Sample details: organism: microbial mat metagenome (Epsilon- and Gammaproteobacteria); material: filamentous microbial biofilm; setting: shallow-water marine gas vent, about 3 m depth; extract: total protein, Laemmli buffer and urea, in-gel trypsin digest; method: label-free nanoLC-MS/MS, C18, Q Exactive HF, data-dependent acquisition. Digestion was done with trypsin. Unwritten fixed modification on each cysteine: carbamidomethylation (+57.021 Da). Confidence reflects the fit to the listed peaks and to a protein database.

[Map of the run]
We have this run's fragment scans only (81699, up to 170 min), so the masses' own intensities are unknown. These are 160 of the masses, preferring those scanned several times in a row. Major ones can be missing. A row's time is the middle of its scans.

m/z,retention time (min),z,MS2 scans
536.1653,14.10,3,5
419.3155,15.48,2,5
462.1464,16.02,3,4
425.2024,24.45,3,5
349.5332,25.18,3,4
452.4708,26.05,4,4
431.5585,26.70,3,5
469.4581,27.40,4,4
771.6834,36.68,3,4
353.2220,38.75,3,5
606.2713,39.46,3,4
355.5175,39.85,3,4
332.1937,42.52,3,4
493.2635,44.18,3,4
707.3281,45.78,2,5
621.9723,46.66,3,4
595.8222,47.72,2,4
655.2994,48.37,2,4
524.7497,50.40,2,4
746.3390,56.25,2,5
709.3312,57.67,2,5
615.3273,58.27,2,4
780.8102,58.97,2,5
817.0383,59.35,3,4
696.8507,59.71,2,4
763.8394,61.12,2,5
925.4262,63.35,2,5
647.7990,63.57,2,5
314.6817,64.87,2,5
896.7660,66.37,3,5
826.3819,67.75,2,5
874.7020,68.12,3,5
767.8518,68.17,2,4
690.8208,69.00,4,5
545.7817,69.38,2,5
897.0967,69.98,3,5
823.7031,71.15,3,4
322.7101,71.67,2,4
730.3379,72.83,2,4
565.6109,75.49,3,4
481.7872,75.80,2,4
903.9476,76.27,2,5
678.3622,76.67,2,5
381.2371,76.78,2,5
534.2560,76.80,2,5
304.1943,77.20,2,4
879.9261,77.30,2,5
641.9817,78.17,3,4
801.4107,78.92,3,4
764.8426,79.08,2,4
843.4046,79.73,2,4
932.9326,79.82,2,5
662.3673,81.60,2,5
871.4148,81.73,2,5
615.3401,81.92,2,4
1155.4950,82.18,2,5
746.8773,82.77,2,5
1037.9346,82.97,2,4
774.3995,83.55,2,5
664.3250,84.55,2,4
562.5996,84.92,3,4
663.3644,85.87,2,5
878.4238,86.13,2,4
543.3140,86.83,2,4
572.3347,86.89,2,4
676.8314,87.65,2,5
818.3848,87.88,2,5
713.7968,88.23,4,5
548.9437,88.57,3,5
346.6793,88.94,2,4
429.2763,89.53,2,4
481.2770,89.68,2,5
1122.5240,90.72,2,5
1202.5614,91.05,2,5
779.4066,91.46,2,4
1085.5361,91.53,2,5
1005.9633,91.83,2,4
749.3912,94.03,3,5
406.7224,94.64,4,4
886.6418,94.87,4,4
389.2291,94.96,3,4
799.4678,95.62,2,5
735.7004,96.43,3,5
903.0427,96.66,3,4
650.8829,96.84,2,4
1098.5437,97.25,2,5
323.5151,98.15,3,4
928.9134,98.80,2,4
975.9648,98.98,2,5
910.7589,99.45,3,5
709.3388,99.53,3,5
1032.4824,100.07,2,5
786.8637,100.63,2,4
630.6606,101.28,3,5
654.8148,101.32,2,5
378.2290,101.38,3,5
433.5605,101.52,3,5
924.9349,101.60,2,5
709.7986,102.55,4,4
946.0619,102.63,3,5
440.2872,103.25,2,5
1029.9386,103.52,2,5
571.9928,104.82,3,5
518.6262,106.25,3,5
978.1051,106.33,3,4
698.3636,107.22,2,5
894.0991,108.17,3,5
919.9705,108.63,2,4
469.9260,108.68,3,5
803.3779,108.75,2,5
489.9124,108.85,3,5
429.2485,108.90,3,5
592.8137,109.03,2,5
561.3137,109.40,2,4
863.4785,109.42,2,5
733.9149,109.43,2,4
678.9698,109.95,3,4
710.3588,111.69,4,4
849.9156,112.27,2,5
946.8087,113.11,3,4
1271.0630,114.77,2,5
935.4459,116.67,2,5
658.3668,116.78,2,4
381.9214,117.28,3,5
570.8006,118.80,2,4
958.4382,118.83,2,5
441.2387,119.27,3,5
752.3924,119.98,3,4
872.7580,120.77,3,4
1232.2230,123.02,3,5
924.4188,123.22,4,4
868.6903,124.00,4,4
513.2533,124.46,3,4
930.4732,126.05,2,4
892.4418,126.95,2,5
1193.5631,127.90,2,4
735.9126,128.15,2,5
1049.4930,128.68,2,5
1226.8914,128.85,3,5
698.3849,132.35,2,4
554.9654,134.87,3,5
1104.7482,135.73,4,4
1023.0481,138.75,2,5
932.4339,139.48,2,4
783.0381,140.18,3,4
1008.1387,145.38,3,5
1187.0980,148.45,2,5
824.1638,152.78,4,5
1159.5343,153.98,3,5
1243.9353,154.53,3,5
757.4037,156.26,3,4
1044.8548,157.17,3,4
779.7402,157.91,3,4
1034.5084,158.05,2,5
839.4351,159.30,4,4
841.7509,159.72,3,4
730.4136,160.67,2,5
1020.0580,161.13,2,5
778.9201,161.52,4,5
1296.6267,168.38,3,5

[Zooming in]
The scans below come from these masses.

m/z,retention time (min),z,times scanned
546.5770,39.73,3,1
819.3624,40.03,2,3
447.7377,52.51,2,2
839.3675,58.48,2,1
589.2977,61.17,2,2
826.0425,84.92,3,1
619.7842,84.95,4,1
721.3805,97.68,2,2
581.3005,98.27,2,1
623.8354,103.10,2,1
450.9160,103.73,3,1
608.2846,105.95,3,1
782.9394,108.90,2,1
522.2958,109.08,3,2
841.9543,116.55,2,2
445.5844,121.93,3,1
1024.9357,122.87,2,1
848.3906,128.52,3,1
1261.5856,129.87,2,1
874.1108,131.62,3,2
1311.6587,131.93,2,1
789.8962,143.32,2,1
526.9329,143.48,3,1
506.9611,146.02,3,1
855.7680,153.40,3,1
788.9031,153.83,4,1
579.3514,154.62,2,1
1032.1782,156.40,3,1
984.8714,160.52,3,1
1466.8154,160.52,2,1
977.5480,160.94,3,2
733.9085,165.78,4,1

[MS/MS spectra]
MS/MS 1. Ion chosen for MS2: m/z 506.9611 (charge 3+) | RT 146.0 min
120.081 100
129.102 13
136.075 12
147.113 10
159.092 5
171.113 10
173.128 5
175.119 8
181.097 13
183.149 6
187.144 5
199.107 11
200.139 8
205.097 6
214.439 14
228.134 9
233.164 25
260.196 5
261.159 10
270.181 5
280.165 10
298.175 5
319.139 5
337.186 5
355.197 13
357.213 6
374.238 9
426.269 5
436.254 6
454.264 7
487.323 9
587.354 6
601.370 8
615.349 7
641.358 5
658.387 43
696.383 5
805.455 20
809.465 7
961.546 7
Candidates, best first:
1) IFPTVGVFGNLNLK - firm, 99%
Peak assignments: {"y1": 147.11, "y2": 260.20, "y3": 374.24, "y4": 487.32, "y5": 601.37, "y6": 658.39, "y7": 805.46, "y9": 961.55, "b2": 261.16, "b6": 615.35, "y1-H2O": 129.10, "y3-NH3": 357.21, "y6-NH3": 641.36, "a2": 233.16, "a6": 587.35, "internal PT-CO": 171.11, "internal PT-H2O": 181.10, "internal PT": 199.11, "internal NL-CO": 200.14, "internal FG": 205.10, "internal NL": 228.13, "internal PTV-H2O": 280.17, "internal PTV": 298.18, "internal FGN": 319.14, "internal PTVG": 355.20, "internal PTVGV": 454.26, "F immonium": 120.08}

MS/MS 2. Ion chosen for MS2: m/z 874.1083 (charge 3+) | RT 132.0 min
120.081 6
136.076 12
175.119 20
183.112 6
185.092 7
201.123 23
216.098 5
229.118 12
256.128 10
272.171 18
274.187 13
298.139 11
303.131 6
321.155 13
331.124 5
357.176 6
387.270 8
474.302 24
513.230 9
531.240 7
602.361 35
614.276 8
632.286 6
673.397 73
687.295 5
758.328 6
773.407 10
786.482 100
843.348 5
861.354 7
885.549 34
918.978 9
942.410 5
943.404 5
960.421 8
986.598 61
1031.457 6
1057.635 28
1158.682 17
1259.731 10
Candidates, best first:
1) EVSSQTNDVAGDGTTTATVLAQSIVR - firm, 99%
Peak assignments: {"y1": 175.12, "y2": 274.19, "y3": 387.27, "y4": 474.30, "y5": 602.36, "y6": 673.40, "y7": 786.48, "y8": 885.55, "y9": 986.60, "y10": 1057.64, "y11": 1158.68, "y12": 1259.73, "b2": 229.12, "b5": 531.24, "b6": 632.29, "b8": 861.35, "b9": 960.42, "b10": 1031.46, "b3-H2O": 298.14, "b5-H2O": 513.23, "b6-H2O": 614.28, "b8-H2O": 843.35, "b9-H2O": 942.41, "b9-NH3": 943.40, "a2": 201.12, "internal SQ": 216.10, "internal SSQ": 303.13, "internal TND": 331.12}

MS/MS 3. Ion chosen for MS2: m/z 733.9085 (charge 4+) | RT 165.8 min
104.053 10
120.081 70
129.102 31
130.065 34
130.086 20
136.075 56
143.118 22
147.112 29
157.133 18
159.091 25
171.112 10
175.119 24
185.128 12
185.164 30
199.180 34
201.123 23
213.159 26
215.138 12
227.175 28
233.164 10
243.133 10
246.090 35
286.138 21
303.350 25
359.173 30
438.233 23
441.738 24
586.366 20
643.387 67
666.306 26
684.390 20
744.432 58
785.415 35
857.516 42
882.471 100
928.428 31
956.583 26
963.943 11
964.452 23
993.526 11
Candidates, best first:
1) LVLEQTPPDLAGDIVEN(deam)GIVLTGGGALIR as its M+1 isotope - good, 85%
2) anything else - speculative, 15%
Peak assignments: {"y1": 175.12, "y6": 586.37, "y7": 643.39, "y8": 744.43, "y9": 857.52, "y10": 956.58, "b2": 213.16, "b6": 684.39, "b9": 993.53, "a2": 185.16, "internal GDI": 286.14}

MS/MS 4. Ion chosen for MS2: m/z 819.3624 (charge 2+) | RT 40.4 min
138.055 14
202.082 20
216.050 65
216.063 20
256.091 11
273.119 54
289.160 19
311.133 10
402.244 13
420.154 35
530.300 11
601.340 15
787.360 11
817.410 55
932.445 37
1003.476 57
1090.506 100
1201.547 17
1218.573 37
Candidates, best first:
1) SNAM(ox)QSADSEAQINR - firm, 99%
Peak assignments: {"y2": 289.16, "y3": 402.24, "y4": 530.30, "y5": 601.34, "y7": 817.41, "y8": 932.45, "y9": 1003.48, "y10": 1090.51, "y11": 1218.57, "b2": 202.08, "b3": 273.12, "b4": 420.15, "y11-NH3": 1201.55, "b3-NH3": 256.09, "precursor-CH4SO++": 787.36}

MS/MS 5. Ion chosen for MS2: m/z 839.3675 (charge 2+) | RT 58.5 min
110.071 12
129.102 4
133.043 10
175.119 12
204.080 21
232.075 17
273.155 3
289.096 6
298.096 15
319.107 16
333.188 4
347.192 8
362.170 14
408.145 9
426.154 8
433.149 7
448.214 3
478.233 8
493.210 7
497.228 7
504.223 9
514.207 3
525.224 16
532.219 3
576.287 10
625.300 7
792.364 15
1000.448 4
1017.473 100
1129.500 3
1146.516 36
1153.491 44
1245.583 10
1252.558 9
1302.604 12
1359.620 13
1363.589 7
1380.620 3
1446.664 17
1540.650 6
Candidates, best first:
1) CASGGVEPQSETNWR - firm, 99%
Peak assignments: {"y1": 175.12, "y4": 576.29, "y6": 792.36, "y8": 1017.47, "y9": 1146.52, "y10": 1245.58, "y11": 1302.60, "y12": 1359.62, "y13": 1446.66, "b2": 232.08, "b3": 319.11, "b5": 433.15, "b6": 532.22, "y8-NH3": 1000.45, "y9-NH3": 1129.50, "b6-H2O": 514.21, "a1": 133.04, "a2": 204.08, "a6": 504.22}

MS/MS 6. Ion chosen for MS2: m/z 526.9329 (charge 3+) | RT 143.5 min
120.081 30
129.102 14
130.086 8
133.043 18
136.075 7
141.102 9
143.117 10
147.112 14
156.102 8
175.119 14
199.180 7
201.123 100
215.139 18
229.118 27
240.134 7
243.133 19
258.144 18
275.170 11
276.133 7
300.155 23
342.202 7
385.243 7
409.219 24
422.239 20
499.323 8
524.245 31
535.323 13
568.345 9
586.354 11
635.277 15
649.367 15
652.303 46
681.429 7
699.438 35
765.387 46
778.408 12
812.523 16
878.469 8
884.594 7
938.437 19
Candidates, best first:
1) DILEGICENLFQK - firm, 99%
Peak assignments: {"y1": 147.11, "y2": 275.17, "y3": 422.24, "y4": 535.32, "y5": 649.37, "y6": 778.41, "y7": 938.44, "b2": 229.12, "b3": 342.20, "y1-H2O": 129.10, "y1-NH3": 130.09, "y2-NH3": 258.14, "a2": 201.12, "internal LE-CO": 215.14, "internal LE": 243.13, "internal FQ": 276.13, "internal LEG": 300.16, "F immonium": 120.08, "C(cam) immonium": 133.04}

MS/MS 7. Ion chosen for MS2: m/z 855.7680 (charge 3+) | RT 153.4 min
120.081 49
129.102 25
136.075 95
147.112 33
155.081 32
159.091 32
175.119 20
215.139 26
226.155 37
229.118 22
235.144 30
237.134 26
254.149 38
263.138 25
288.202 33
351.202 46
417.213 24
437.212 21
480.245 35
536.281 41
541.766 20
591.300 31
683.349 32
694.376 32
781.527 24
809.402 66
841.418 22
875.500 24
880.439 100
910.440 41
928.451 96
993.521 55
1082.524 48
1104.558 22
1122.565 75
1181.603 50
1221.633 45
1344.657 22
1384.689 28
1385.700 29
Candidates, best first:
1) HVAEVFTGSPGVYVELADTLEGFK - firm, 99%
Peak assignments: {"y1": 147.11, "y3": 351.20, "y4": 480.25, "y6": 694.38, "y7": 809.40, "y8": 880.44, "y9": 993.52, "y10": 1122.57, "y11": 1221.63, "y12": 1384.69, "b2": 237.13, "b4": 437.21, "b5": 536.28, "b6": 683.35, "b8": 841.42, "b9": 928.45, "b11": 1082.52, "b11++": 541.77, "b12": 1181.60, "b12++": 591.30, "b13": 1344.66, "y1-H2O": 129.10, "y10-H2O": 1104.56, "b9-H2O": 910.44, "internal PG": 155.08, "internal TL": 215.14, "internal EV": 229.12, "internal VY-CO": 235.14, "internal PGV": 254.15, "internal VY": 263.14, "internal PGVY": 417.21, "F immonium": 120.08, "Y immonium": 136.08, "y12 isotope": 1385.70}

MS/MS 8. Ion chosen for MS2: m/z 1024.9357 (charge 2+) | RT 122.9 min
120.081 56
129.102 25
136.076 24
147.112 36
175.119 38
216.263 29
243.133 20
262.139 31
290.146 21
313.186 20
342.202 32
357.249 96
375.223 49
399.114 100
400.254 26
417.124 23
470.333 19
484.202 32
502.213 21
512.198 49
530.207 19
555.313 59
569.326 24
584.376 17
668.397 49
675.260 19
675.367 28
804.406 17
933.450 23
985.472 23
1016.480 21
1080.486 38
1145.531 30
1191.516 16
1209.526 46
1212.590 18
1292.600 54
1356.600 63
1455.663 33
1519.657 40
Candidates, best first:
1) EGN(deam)DLYFEM(ox)EESNVLDK - good, 95%
Peak assignments: {"y1": 147.11, "y2": 262.14, "y3": 375.22, "y6": 675.37, "y7": 804.41, "y8": 933.45, "y9": 1080.49, "y10": 1209.53, "y11": 1356.60, "y12": 1519.66, "b4": 417.12, "b5": 530.21, "y1-H2O": 129.10, "y9-CH4SO": 1016.48, "y10-CH4SO": 1145.53, "y10-H2O": 1191.52, "y11-CH4SO": 1292.60, "y12-CH4SO": 1455.66, "b4-H2O": 399.11, "b5-H2O": 512.20, "b6-H2O": 675.26, "a5": 502.21, "F immonium": 120.08, "Y immonium": 136.08}

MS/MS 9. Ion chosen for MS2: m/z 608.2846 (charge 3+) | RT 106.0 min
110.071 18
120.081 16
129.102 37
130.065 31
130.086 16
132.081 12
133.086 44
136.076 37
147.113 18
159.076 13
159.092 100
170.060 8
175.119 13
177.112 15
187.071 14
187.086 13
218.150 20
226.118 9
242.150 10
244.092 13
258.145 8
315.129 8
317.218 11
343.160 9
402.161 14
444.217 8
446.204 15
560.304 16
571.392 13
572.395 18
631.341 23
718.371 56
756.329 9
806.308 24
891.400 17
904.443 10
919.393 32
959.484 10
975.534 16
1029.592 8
Candidates, best first: none found

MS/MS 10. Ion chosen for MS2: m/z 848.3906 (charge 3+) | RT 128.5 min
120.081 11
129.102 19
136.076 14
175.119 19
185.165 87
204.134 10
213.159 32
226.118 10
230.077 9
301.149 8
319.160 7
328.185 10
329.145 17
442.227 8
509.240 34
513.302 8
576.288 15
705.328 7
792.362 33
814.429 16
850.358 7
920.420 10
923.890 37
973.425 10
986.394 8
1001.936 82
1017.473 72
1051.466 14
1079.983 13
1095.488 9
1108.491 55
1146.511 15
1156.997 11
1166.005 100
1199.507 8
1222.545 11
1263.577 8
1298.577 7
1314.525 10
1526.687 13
Candidates, best first: not identified

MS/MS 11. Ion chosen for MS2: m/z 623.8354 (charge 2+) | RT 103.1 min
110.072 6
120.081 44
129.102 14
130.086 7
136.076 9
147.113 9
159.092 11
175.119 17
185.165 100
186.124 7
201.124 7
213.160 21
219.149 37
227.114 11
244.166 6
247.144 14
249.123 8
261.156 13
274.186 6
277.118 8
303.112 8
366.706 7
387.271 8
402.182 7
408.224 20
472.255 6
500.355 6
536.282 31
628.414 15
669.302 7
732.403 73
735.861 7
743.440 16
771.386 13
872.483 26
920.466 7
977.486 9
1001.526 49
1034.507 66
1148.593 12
Candidates, best first:
1) VIGGGMPVGAFGGK - firm, 99%
Peak assignments: {"y1": 147.11, "y3": 261.16, "y4": 408.22, "y6": 536.28, "y8": 732.40, "y8++": 366.71, "y10": 920.47, "y11": 977.49, "y12": 1034.51, "b2": 213.16, "y1-H2O": 129.10, "y1-NH3": 130.09, "y2-H2O": 186.12, "a2": 185.17, "internal GGGM": 303.11, "internal PVGAF": 472.26, "F immonium": 120.08}

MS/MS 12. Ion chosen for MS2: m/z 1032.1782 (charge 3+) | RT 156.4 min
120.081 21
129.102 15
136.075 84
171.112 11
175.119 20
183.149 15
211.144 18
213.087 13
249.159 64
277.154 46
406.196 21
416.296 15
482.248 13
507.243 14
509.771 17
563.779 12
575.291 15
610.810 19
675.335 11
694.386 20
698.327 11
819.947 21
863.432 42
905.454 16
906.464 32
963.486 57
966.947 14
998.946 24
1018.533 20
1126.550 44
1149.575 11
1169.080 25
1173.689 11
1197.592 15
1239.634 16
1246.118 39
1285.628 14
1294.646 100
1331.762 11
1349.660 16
Candidates, best first:
1) LYETPPGPPVT(fo)TQVM(ox)AELYGPDYDKLR - tentative, 40%
2) LYETPPGPPVTT(fo)QVM(ox)AELYGPDYDKLR - tentative, 40%
3) anything else - speculative, 20%
Peak assignments for the first candidate: {"y1": 175.12, "y3": 416.30, "y5": 694.39, "y7": 906.46, "y8": 963.49, "y8++": 482.25, "y9": 1126.55, "y9++": 563.78, "y10": 1239.63, "y20++": 1169.08, "y21++": 1197.59, "y22++": 1246.12, "y23++": 1294.65, "b2": 277.15, "b3": 406.20, "b4": 507.24, "y23-H2O++": 1285.63, "a2": 249.16, "internal PD": 213.09, "Y immonium": 136.08}

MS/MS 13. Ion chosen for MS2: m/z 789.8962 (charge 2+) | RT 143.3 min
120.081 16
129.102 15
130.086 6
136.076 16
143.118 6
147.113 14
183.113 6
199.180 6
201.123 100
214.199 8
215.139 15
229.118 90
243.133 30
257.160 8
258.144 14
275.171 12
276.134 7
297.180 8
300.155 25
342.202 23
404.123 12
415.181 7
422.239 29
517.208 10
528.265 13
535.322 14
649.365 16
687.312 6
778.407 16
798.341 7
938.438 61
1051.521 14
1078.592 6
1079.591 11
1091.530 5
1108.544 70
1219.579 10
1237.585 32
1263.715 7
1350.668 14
The same neutral mass as scan 6, in a different charge state and at about the same time. Recurring here: scan 6's b3, y1, y2, y3, y4, y5, y6 and y7.
Candidates, best first:
1) DILEGICENLFQK - firm, 99%
Peak assignments: {"y1": 147.11, "y2": 275.17, "y3": 422.24, "y4": 535.32, "y5": 649.37, "y6": 778.41, "y7": 938.44, "y8": 1051.52, "y9": 1108.54, "y10": 1237.59, "y11": 1350.67, "b2": 229.12, "b3": 342.20, "b5": 528.27, "y1-H2O": 129.10, "y1-NH3": 130.09, "y2-H2O": 257.16, "y2-NH3": 258.14, "y10-H2O": 1219.58, "a2": 201.12, "internal LE-CO": 215.14, "internal LE": 243.13, "internal FQ": 276.13, "internal LEG": 300.16, "internal CEN": 404.12, "internal ICEN": 517.21, "F immonium": 120.08}

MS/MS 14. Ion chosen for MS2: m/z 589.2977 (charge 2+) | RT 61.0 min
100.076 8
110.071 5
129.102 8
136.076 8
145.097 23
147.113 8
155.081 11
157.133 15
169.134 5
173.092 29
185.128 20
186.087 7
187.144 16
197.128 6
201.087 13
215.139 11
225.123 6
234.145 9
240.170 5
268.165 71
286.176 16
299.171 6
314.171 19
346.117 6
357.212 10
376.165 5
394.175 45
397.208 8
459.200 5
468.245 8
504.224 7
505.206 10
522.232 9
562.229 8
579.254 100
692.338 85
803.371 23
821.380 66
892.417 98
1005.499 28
Candidates, best first:
1) ATIAELGQCSK - tentative, 50%
2) ATLAELGQCSK - tentative, 50%
Peak assignments for the first candidate: {"y1": 147.11, "y2": 234.15, "y3": 394.18, "y4": 522.23, "y5": 579.25, "y6": 692.34, "y7": 821.38, "y8": 892.42, "y9": 1005.50, "b2": 173.09, "b3": 286.18, "b4": 357.21, "y1-H2O": 129.10, "y3-H2O": 376.17, "y4-H2O": 504.22, "y4-NH3": 505.21, "y5-NH3": 562.23, "y7-H2O": 803.37, "b2-H2O": 155.08, "b3-H2O": 268.17, "b5-H2O": 468.25, "a2": 145.10, "internal IA-CO": 157.13, "internal IA": 185.13, "internal GQ": 186.09, "internal TI-CO": 187.14, "internal TI-H2O": 197.13, "internal AE": 201.09, "internal TI": 215.14, "internal LGQ": 299.17, "internal IAE": 314.17, "internal GQC": 346.12, "internal LGQC": 459.20}

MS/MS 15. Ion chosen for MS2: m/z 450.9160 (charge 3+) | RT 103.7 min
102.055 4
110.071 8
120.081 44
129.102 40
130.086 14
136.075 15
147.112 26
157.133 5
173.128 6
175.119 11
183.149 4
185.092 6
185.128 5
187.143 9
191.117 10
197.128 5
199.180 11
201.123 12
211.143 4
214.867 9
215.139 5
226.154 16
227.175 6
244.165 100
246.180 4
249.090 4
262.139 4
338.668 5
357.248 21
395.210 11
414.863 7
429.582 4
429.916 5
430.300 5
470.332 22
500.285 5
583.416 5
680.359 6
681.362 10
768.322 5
Candidates, best first:
1) M(ox)EFKDTLLLPK - fair, 80%
2) M(ox)DFKETLLLPK - speculative, 20%
Peak assignments for the first candidate: {"y1": 147.11, "y2": 244.17, "y3": 357.25, "y4": 470.33, "y5": 583.42, "b6": 768.32, "y1-H2O": 129.10, "y1-NH3": 130.09, "y2-H2O": 226.15, "a2": 249.09, "precursor-CH4SO+++": 429.58, "internal LP-CO": 183.15, "internal TL-CO": 187.14, "internal TL-H2O": 197.13, "internal LL-CO": 199.18, "internal LP": 211.14, "internal TL": 215.14, "internal LL": 227.18, "E immonium": 102.06, "F immonium": 120.08, "precursor-CH4SO+++ isotope": 429.92}

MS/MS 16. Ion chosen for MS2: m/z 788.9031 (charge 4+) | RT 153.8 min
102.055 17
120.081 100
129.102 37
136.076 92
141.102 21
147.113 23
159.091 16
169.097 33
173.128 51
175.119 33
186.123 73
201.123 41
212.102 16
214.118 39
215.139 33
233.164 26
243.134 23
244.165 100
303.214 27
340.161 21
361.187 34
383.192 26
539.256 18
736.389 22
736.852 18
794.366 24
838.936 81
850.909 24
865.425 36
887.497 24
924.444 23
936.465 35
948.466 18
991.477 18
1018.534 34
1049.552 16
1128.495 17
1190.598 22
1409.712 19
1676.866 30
Candidates, best first:
1) SLVEDKEFIEIFIDTPLEVCEERDPK as its M+2 isotope - good, 90%
Peak assignments: {"y1": 147.11, "y2": 244.17, "y12++": 736.85, "y13++": 794.37, "y14++": 850.91, "y15++": 924.44, "b2": 201.12, "b8": 948.47, "b10": 1190.60, "y1-H2O": 129.10, "a2": 173.13, "E immonium": 102.06, "F immonium": 120.08}

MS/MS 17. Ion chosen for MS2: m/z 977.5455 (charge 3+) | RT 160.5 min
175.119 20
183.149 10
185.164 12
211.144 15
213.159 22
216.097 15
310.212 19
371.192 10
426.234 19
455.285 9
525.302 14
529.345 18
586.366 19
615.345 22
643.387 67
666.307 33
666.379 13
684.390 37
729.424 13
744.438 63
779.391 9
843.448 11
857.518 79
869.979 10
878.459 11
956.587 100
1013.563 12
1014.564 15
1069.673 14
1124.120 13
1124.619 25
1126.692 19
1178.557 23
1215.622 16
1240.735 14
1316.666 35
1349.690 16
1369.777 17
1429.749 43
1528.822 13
Candidates, best first:
1) LVLEQTPPDLAGDIVENGIVLTGGGALIR - firm, 99%
Peak assignments: {"y1": 175.12, "y5": 529.35, "y6": 586.37, "y7": 643.39, "y8": 744.44, "y9": 857.52, "y10": 956.59, "y11": 1069.67, "y12": 1126.69, "y13": 1240.74, "y14": 1369.78, "y23++": 1124.12, "b2": 213.16, "b4": 455.29, "b6": 684.39, "b13": 1349.69, "b6-H2O": 666.38, "a2": 185.16, "internal TGG": 216.10, "internal LEQ": 371.19, "y23++ isotope": 1124.62}

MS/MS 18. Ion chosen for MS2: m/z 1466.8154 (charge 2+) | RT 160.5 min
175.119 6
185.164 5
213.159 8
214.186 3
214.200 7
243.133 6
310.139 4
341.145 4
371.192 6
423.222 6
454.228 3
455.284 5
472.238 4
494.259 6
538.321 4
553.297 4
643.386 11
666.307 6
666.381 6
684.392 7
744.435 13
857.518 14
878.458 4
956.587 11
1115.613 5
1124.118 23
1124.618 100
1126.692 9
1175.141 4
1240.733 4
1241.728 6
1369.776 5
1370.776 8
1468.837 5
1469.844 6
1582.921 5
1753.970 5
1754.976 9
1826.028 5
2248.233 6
Candidates, best first:
1) LVLEQTPPDLAGDIVENGIVLTGGGALIR as its M+2 isotope - fair, 70%
2) LVLEQTPPDLAGDIVEN(deam)GIVLTGGGALIR as its M+1 isotope - speculative, 20%
Peak assignments for the first candidate: {"y1": 175.12, "y7": 643.39, "y8": 744.44, "y9": 857.52, "y10": 956.59, "y12": 1126.69, "y13": 1240.73, "y14": 1369.78, "y15": 1468.84, "y18": 1753.97, "y23++": 1124.12, "b2": 213.16, "b4": 455.28, "b6": 684.39, "y23-NH3++": 1115.61, "b6-H2O": 666.38, "a2": 185.16, "internal PPD": 310.14, "internal LEQ": 371.19, "internal PPDL": 423.22, "internal PDLAG": 454.23, "internal LEQT": 472.24, "internal PPDLA": 494.26, "y23++ isotope": 1124.62, "y13 isotope": 1241.73, "y14 isotope": 1370.78, "y15 isotope": 1469.84, "y18 isotope": 1754.98}

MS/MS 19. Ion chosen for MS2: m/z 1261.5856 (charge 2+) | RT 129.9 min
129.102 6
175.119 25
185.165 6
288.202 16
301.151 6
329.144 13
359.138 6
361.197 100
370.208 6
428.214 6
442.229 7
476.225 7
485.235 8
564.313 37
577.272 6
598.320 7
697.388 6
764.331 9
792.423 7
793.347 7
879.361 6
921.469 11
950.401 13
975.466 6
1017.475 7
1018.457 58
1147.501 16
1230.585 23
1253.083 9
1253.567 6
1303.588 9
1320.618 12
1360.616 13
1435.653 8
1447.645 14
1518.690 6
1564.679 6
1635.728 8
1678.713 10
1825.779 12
Candidates, best first:
1) VLDGGVGVFCASGGVEPQSETN(deam)WR - firm, 99%
Peak assignments: {"y1": 175.12, "y2": 361.20, "y3": 476.23, "y4": 577.27, "y6": 793.35, "y8": 1018.46, "y9": 1147.50, "y11": 1303.59, "y12": 1360.62, "y13": 1447.65, "y14": 1518.69, "y15": 1678.71, "y16": 1825.78, "b5": 442.23, "b7": 598.32, "b8": 697.39, "a2": 185.17, "internal SGGV": 301.15, "internal DGGV": 329.14}

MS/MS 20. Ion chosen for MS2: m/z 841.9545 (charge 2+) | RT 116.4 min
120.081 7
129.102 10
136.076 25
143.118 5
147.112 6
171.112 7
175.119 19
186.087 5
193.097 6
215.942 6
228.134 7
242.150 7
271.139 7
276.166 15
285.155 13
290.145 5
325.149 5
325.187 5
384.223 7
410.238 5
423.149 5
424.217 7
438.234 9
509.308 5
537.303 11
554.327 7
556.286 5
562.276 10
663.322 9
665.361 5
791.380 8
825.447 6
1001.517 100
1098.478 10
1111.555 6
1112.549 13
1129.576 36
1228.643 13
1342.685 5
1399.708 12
Candidates, best first:
1) GIIGNVQPIQTGCLGR - firm, 99%
Peak assignments: {"y1": 175.12, "y5": 562.28, "y6": 663.32, "y7": 791.38, "y9": 1001.52, "y10": 1129.58, "y11": 1228.64, "y12": 1342.69, "y13": 1399.71, "b2": 171.11, "b6": 554.33, "y10-H2O": 1111.56, "y10-NH3": 1112.55, "y10-H2O++": 556.29, "b5-NH3": 438.23, "b6-NH3": 537.30, "b7-NH3": 665.36, "a2": 143.12, "internal VQ": 228.13, "internal IQ": 242.15, "internal GNV": 271.14, "internal IGN": 285.16, "internal VQP": 325.19, "internal IGNV": 384.22}

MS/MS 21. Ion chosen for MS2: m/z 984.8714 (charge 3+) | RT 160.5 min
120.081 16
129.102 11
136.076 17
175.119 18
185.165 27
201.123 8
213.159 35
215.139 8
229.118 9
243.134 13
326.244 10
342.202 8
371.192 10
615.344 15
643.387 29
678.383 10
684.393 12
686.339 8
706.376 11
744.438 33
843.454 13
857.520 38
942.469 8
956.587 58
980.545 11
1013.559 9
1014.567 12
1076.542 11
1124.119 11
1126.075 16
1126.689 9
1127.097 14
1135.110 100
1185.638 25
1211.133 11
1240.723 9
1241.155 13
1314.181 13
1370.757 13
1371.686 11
Candidates, best first:
1) LVLEQTPPDLAGDIVENGIVLTGGGALIR with a sodium ion in place of a proton (+21.982 Da) (unlocalised) - tentative, 40%
2) anything else - tentative, 60%
Peak assignments: {"y1": 175.12, "y7": 643.39, "y8": 744.44, "y9": 857.52, "y10": 956.59, "y12": 1126.69, "y20++": 980.55, "y23++": 1135.11, "y24++": 1185.64, "y26++": 1314.18, "b2": 213.16, "b3": 326.24, "b6": 684.39, "b13": 1371.69, "y25-NH3++": 1241.16, "a2": 185.17, "internal DL-CO": 201.12, "internal LT": 215.14, "internal DL": 229.12, "internal LE": 243.13, "internal VLE": 342.20, "internal LEQ": 371.19}

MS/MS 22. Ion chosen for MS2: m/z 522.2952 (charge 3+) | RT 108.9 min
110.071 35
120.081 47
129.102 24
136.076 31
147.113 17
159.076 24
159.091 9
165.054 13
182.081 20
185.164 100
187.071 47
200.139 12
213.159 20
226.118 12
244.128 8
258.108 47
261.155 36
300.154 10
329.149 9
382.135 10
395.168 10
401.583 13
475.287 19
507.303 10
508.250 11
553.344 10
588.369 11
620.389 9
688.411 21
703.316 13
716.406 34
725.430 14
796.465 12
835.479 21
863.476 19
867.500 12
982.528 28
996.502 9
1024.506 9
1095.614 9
Candidates, best first:
1) LVDAALGEAHITINK - firm, 99%
Peak assignments: {"y1": 147.11, "y2": 261.16, "y4": 475.29, "y5": 588.37, "y6": 725.43, "y7": 796.47, "y9": 982.53, "y10": 1095.61, "b2": 213.16, "y1-H2O": 129.10, "y2-NH3": 244.13, "a2": 185.16, "internal DAA": 258.11, "internal LGE": 300.15, "internal GEAH": 395.17, "H immonium": 110.07}

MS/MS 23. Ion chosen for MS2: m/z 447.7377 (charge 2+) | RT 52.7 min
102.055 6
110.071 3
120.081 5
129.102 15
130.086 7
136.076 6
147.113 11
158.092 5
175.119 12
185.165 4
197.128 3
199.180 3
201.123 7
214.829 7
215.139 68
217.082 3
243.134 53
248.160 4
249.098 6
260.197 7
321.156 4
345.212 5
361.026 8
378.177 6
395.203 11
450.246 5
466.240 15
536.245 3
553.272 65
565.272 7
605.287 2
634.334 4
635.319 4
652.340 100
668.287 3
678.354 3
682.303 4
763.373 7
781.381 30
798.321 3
Candidates, best first: none found

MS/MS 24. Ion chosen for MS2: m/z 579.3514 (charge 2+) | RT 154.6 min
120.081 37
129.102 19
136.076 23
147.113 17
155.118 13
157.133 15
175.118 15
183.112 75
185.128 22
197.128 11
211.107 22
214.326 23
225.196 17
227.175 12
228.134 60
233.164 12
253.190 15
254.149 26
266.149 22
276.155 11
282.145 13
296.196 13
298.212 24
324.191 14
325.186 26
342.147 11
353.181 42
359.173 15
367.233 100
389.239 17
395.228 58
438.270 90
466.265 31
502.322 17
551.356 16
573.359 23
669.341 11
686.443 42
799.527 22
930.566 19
Candidates, best first:
1) LNMLLALLEK - good, 95%
Peak assignments: {"y1": 147.11, "y2": 276.16, "y3": 389.24, "y4": 502.32, "y5": 573.36, "y6": 686.44, "y7": 799.53, "y8": 930.57, "b2": 228.13, "b3": 359.17, "y1-H2O": 129.10, "b2-NH3": 211.11, "b3-NH3": 342.15, "internal LLA": 298.21}

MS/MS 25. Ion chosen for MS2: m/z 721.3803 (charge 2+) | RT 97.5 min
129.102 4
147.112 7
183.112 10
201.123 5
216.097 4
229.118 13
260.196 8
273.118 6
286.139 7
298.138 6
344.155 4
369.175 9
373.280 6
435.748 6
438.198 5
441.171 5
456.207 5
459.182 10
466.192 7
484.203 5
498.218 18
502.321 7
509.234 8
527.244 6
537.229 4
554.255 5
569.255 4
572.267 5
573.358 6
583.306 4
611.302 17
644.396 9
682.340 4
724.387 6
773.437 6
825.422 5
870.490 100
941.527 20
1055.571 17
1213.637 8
Candidates, best first:
1) LDGTNAPEAAEILK - firm, 99%
Peak assignments: {"y1": 147.11, "y2": 260.20, "y3": 373.28, "y4": 502.32, "y5": 573.36, "y6": 644.40, "y7": 773.44, "y8": 870.49, "y8++": 435.75, "y9": 941.53, "y10": 1055.57, "y12": 1213.64, "b2": 229.12, "b3": 286.14, "b6": 572.27, "y1-H2O": 129.10, "b4-H2O": 369.18, "b5-NH3": 484.20, "b6-H2O": 554.26, "a2": 201.12, "internal TN": 216.10, "internal GTN": 273.12, "internal APE": 298.14, "internal GTNA": 344.16, "internal PEAAE": 498.22, "internal PEAAEI": 611.30}

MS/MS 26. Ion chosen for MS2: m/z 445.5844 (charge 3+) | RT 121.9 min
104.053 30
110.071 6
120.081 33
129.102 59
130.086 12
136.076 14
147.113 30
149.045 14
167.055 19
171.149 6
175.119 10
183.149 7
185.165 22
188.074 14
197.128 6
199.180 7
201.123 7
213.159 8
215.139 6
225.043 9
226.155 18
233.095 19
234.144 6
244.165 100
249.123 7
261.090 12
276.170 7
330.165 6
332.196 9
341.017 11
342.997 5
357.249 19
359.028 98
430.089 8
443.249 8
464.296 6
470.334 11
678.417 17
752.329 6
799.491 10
Candidates, best first:
1) MEFKDTLLLPK - firm, 99%
Peak assignments: {"y1": 147.11, "y2": 244.17, "y3": 357.25, "y4": 470.33, "y7": 799.49, "y8++": 464.30, "b2": 261.09, "b6": 752.33, "y1-H2O": 129.10, "y1-NH3": 130.09, "y2-H2O": 226.16, "a2": 233.10, "internal TL-H2O": 197.13, "internal TL": 215.14, "internal FK": 276.17, "internal DTL": 330.17, "internal DTLL": 443.25, "M immonium": 104.05, "F immonium": 120.08}

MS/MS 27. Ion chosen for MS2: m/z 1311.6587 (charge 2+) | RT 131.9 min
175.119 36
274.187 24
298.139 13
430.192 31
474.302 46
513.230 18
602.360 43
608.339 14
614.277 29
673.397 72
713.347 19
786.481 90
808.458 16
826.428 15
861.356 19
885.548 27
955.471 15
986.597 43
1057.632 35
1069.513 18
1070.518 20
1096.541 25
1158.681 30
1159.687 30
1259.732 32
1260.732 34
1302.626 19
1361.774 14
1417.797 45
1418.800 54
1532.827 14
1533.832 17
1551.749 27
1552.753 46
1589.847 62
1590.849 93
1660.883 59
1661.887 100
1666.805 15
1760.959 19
Candidates, best first:
1) EVSSQTNDVAGDGTTTATVLAQSIVR as its M+2 isotope - firm, 99%
Peak assignments: {"y1": 175.12, "y2": 274.19, "y4": 474.30, "y5": 602.36, "y6": 673.40, "y7": 786.48, "y8": 885.55, "y9": 986.60, "y10": 1057.63, "y11": 1158.68, "y12": 1259.73, "y14": 1417.80, "y15": 1532.83, "y16": 1589.85, "y17": 1660.88, "b8": 861.36, "b3-H2O": 298.14, "b5-H2O": 513.23, "b6-H2O": 614.28, "internal TNDV": 430.19, "y11 isotope": 1159.69, "y12 isotope": 1260.73, "y14 isotope": 1418.80, "y15 isotope": 1533.83, "y16 isotope": 1590.85, "y17 isotope": 1661.89}

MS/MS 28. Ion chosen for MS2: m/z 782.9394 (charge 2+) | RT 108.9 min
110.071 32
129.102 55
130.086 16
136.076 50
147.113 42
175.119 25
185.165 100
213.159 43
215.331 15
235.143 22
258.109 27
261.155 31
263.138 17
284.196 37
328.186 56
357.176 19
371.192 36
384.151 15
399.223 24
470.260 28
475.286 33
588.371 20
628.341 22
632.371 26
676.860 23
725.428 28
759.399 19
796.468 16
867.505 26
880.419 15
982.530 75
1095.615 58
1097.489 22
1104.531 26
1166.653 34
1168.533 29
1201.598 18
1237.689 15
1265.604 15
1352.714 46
The same neutral mass as scan 22, in a different charge state and at about the same time. The peaks in common include scan 22's y1, y2, y4, y5, y6, y7, y9 and y10.
Candidates, best first:
1) LVDAALGEAHITINK - firm, 99%
Peak assignments: {"y1": 147.11, "y2": 261.16, "y4": 475.29, "y5": 588.37, "y6": 725.43, "y7": 796.47, "y9": 982.53, "y10": 1095.62, "y11": 1166.65, "y12": 1237.69, "y13": 1352.71, "y13++": 676.86, "b2": 213.16, "b3": 328.19, "b4": 399.22, "b5": 470.26, "y1-H2O": 129.10, "y1-NH3": 130.09, "a2": 185.17, "internal DAA": 258.11, "internal VDAA": 357.18, "internal DAAL": 371.19, "H immonium": 110.07}

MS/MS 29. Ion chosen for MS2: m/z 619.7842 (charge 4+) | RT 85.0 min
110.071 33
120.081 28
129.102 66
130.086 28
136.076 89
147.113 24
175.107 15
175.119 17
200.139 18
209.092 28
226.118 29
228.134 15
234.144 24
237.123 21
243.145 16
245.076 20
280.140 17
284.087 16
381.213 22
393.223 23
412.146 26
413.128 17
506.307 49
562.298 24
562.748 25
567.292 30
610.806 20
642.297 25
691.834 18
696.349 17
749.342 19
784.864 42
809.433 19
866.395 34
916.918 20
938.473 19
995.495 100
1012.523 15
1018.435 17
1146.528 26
Candidates, best first: no peptide assigned

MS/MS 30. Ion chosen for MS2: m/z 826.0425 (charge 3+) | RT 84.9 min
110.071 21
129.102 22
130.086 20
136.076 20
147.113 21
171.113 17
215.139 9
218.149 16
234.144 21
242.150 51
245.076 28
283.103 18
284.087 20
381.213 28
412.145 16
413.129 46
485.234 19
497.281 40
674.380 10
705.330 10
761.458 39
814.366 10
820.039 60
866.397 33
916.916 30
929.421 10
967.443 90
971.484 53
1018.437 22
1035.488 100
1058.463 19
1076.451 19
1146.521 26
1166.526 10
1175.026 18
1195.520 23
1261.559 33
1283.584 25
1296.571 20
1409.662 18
Candidates, best first: no confident match

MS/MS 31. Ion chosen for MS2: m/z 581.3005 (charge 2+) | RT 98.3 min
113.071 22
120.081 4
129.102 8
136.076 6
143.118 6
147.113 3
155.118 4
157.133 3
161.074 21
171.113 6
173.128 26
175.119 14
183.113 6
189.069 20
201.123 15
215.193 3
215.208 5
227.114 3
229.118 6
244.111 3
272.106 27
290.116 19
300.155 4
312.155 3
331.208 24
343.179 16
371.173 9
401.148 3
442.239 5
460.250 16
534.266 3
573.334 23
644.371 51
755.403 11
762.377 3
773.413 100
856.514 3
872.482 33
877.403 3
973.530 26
Candidates, best first:
1) GMTVEALEGVR - firm, 99%
Peak assignments: {"y1": 175.12, "y3": 331.21, "y4": 460.25, "y5": 573.33, "y6": 644.37, "y7": 773.41, "y8": 872.48, "y9": 973.53, "b2": 189.07, "b3": 290.12, "y4-H2O": 442.24, "y7-H2O": 755.40, "b3-H2O": 272.11, "b4-H2O": 371.17, "a2": 161.07, "internal TV-CO": 173.13, "internal TV-H2O": 183.11, "internal TV": 201.12, "internal VE": 229.12, "internal VEA": 300.16}

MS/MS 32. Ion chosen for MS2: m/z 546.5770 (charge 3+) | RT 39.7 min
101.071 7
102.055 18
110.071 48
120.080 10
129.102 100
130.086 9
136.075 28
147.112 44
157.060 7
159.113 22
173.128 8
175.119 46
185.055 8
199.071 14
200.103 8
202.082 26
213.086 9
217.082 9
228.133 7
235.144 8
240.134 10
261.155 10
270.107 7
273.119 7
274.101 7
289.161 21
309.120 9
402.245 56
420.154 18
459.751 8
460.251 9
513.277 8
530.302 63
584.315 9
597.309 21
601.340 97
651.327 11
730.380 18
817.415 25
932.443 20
Same neutral mass as scan 4, in a different charge state. The peaks in common include that scan's b3, b4, y2, y3, y4, y5, y7 and y8.
Candidates, best first:
1) SNAM(ox)QSADSEAQINR - firm, 99%
Peak assignments: {"y1": 175.12, "y2": 289.16, "y3": 402.25, "y4": 530.30, "y5": 601.34, "y6": 730.38, "y7": 817.42, "y8": 932.44, "b2": 202.08, "b3": 273.12, "b4": 420.15, "y4-NH3": 513.28, "y5-NH3": 584.32, "b2-NH3": 185.06, "internal SE-H2O": 199.07, "internal AQ": 200.10, "internal SE": 217.08, "internal IN": 228.13, "internal SAD": 274.10, "Q immonium": 101.07, "E immonium": 102.06}

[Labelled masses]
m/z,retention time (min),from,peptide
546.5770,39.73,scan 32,SNAM(ox)QSADSEAQINR
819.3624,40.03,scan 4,SNAM(ox)QSADSEAQINR
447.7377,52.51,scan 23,no label
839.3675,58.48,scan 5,CASGGVEPQSETNWR
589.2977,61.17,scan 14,ATIAELGQCSK (I or L uncertain)
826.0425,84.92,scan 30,no label
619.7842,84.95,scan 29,no label
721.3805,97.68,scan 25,LDGTNAPEAAEILK
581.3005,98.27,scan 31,GMTVEALEGVR
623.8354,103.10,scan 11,VIGGGMPVGAFGGK
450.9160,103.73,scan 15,M(ox)EFKDTLLLPK (uncertain)
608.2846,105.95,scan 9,no label
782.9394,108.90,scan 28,LVDAALGEAHITINK
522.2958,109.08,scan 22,LVDAALGEAHITINK
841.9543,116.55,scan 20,GIIGNVQPIQTGCLGR
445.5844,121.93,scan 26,MEFKDTLLLPK
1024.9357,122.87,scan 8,EGN(deam)DLYFEM(ox)EESNVLDK
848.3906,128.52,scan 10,no label
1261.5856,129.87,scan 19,VLDGGVGVFCASGGVEPQSETN(deam)WR
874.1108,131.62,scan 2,EVSSQTNDVAGDGTTTATVLAQSIVR
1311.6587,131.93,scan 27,EVSSQTNDVAGDGTTTATVLAQSIVR as its M+2 isotope
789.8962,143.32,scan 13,DILEGICENLFQK
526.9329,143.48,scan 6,DILEGICENLFQK
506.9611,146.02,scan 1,IFPTVGVFGNLNLK
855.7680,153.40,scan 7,HVAEVFTGSPGVYVELADTLEGFK
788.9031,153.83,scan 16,SLVEDKEFIEIFIDTPLEVCEERDPK as its M+2 isotope
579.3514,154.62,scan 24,LNMLLALLEK
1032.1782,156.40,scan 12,LYETPPGPPVT(fo)TQVM(ox)AELYGPDYDKLR (site uncertain)
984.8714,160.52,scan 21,"LVLEQTPPDLAGDIVENGIVLTGGGALIR, carrying a sodium ion in place of a proton (+21.982 Da) at an undetermined site (only a guess)"
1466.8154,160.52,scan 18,LVLEQTPPDLAGDIVENGIVLTGGGALIR as its M+2 isotope (uncertain)
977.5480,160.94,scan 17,LVLEQTPPDLAGDIVENGIVLTGGGALIR
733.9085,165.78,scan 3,LVLEQTPPDLAGDIVEN(deam)GIVLTGGGALIR as its M+1 isotope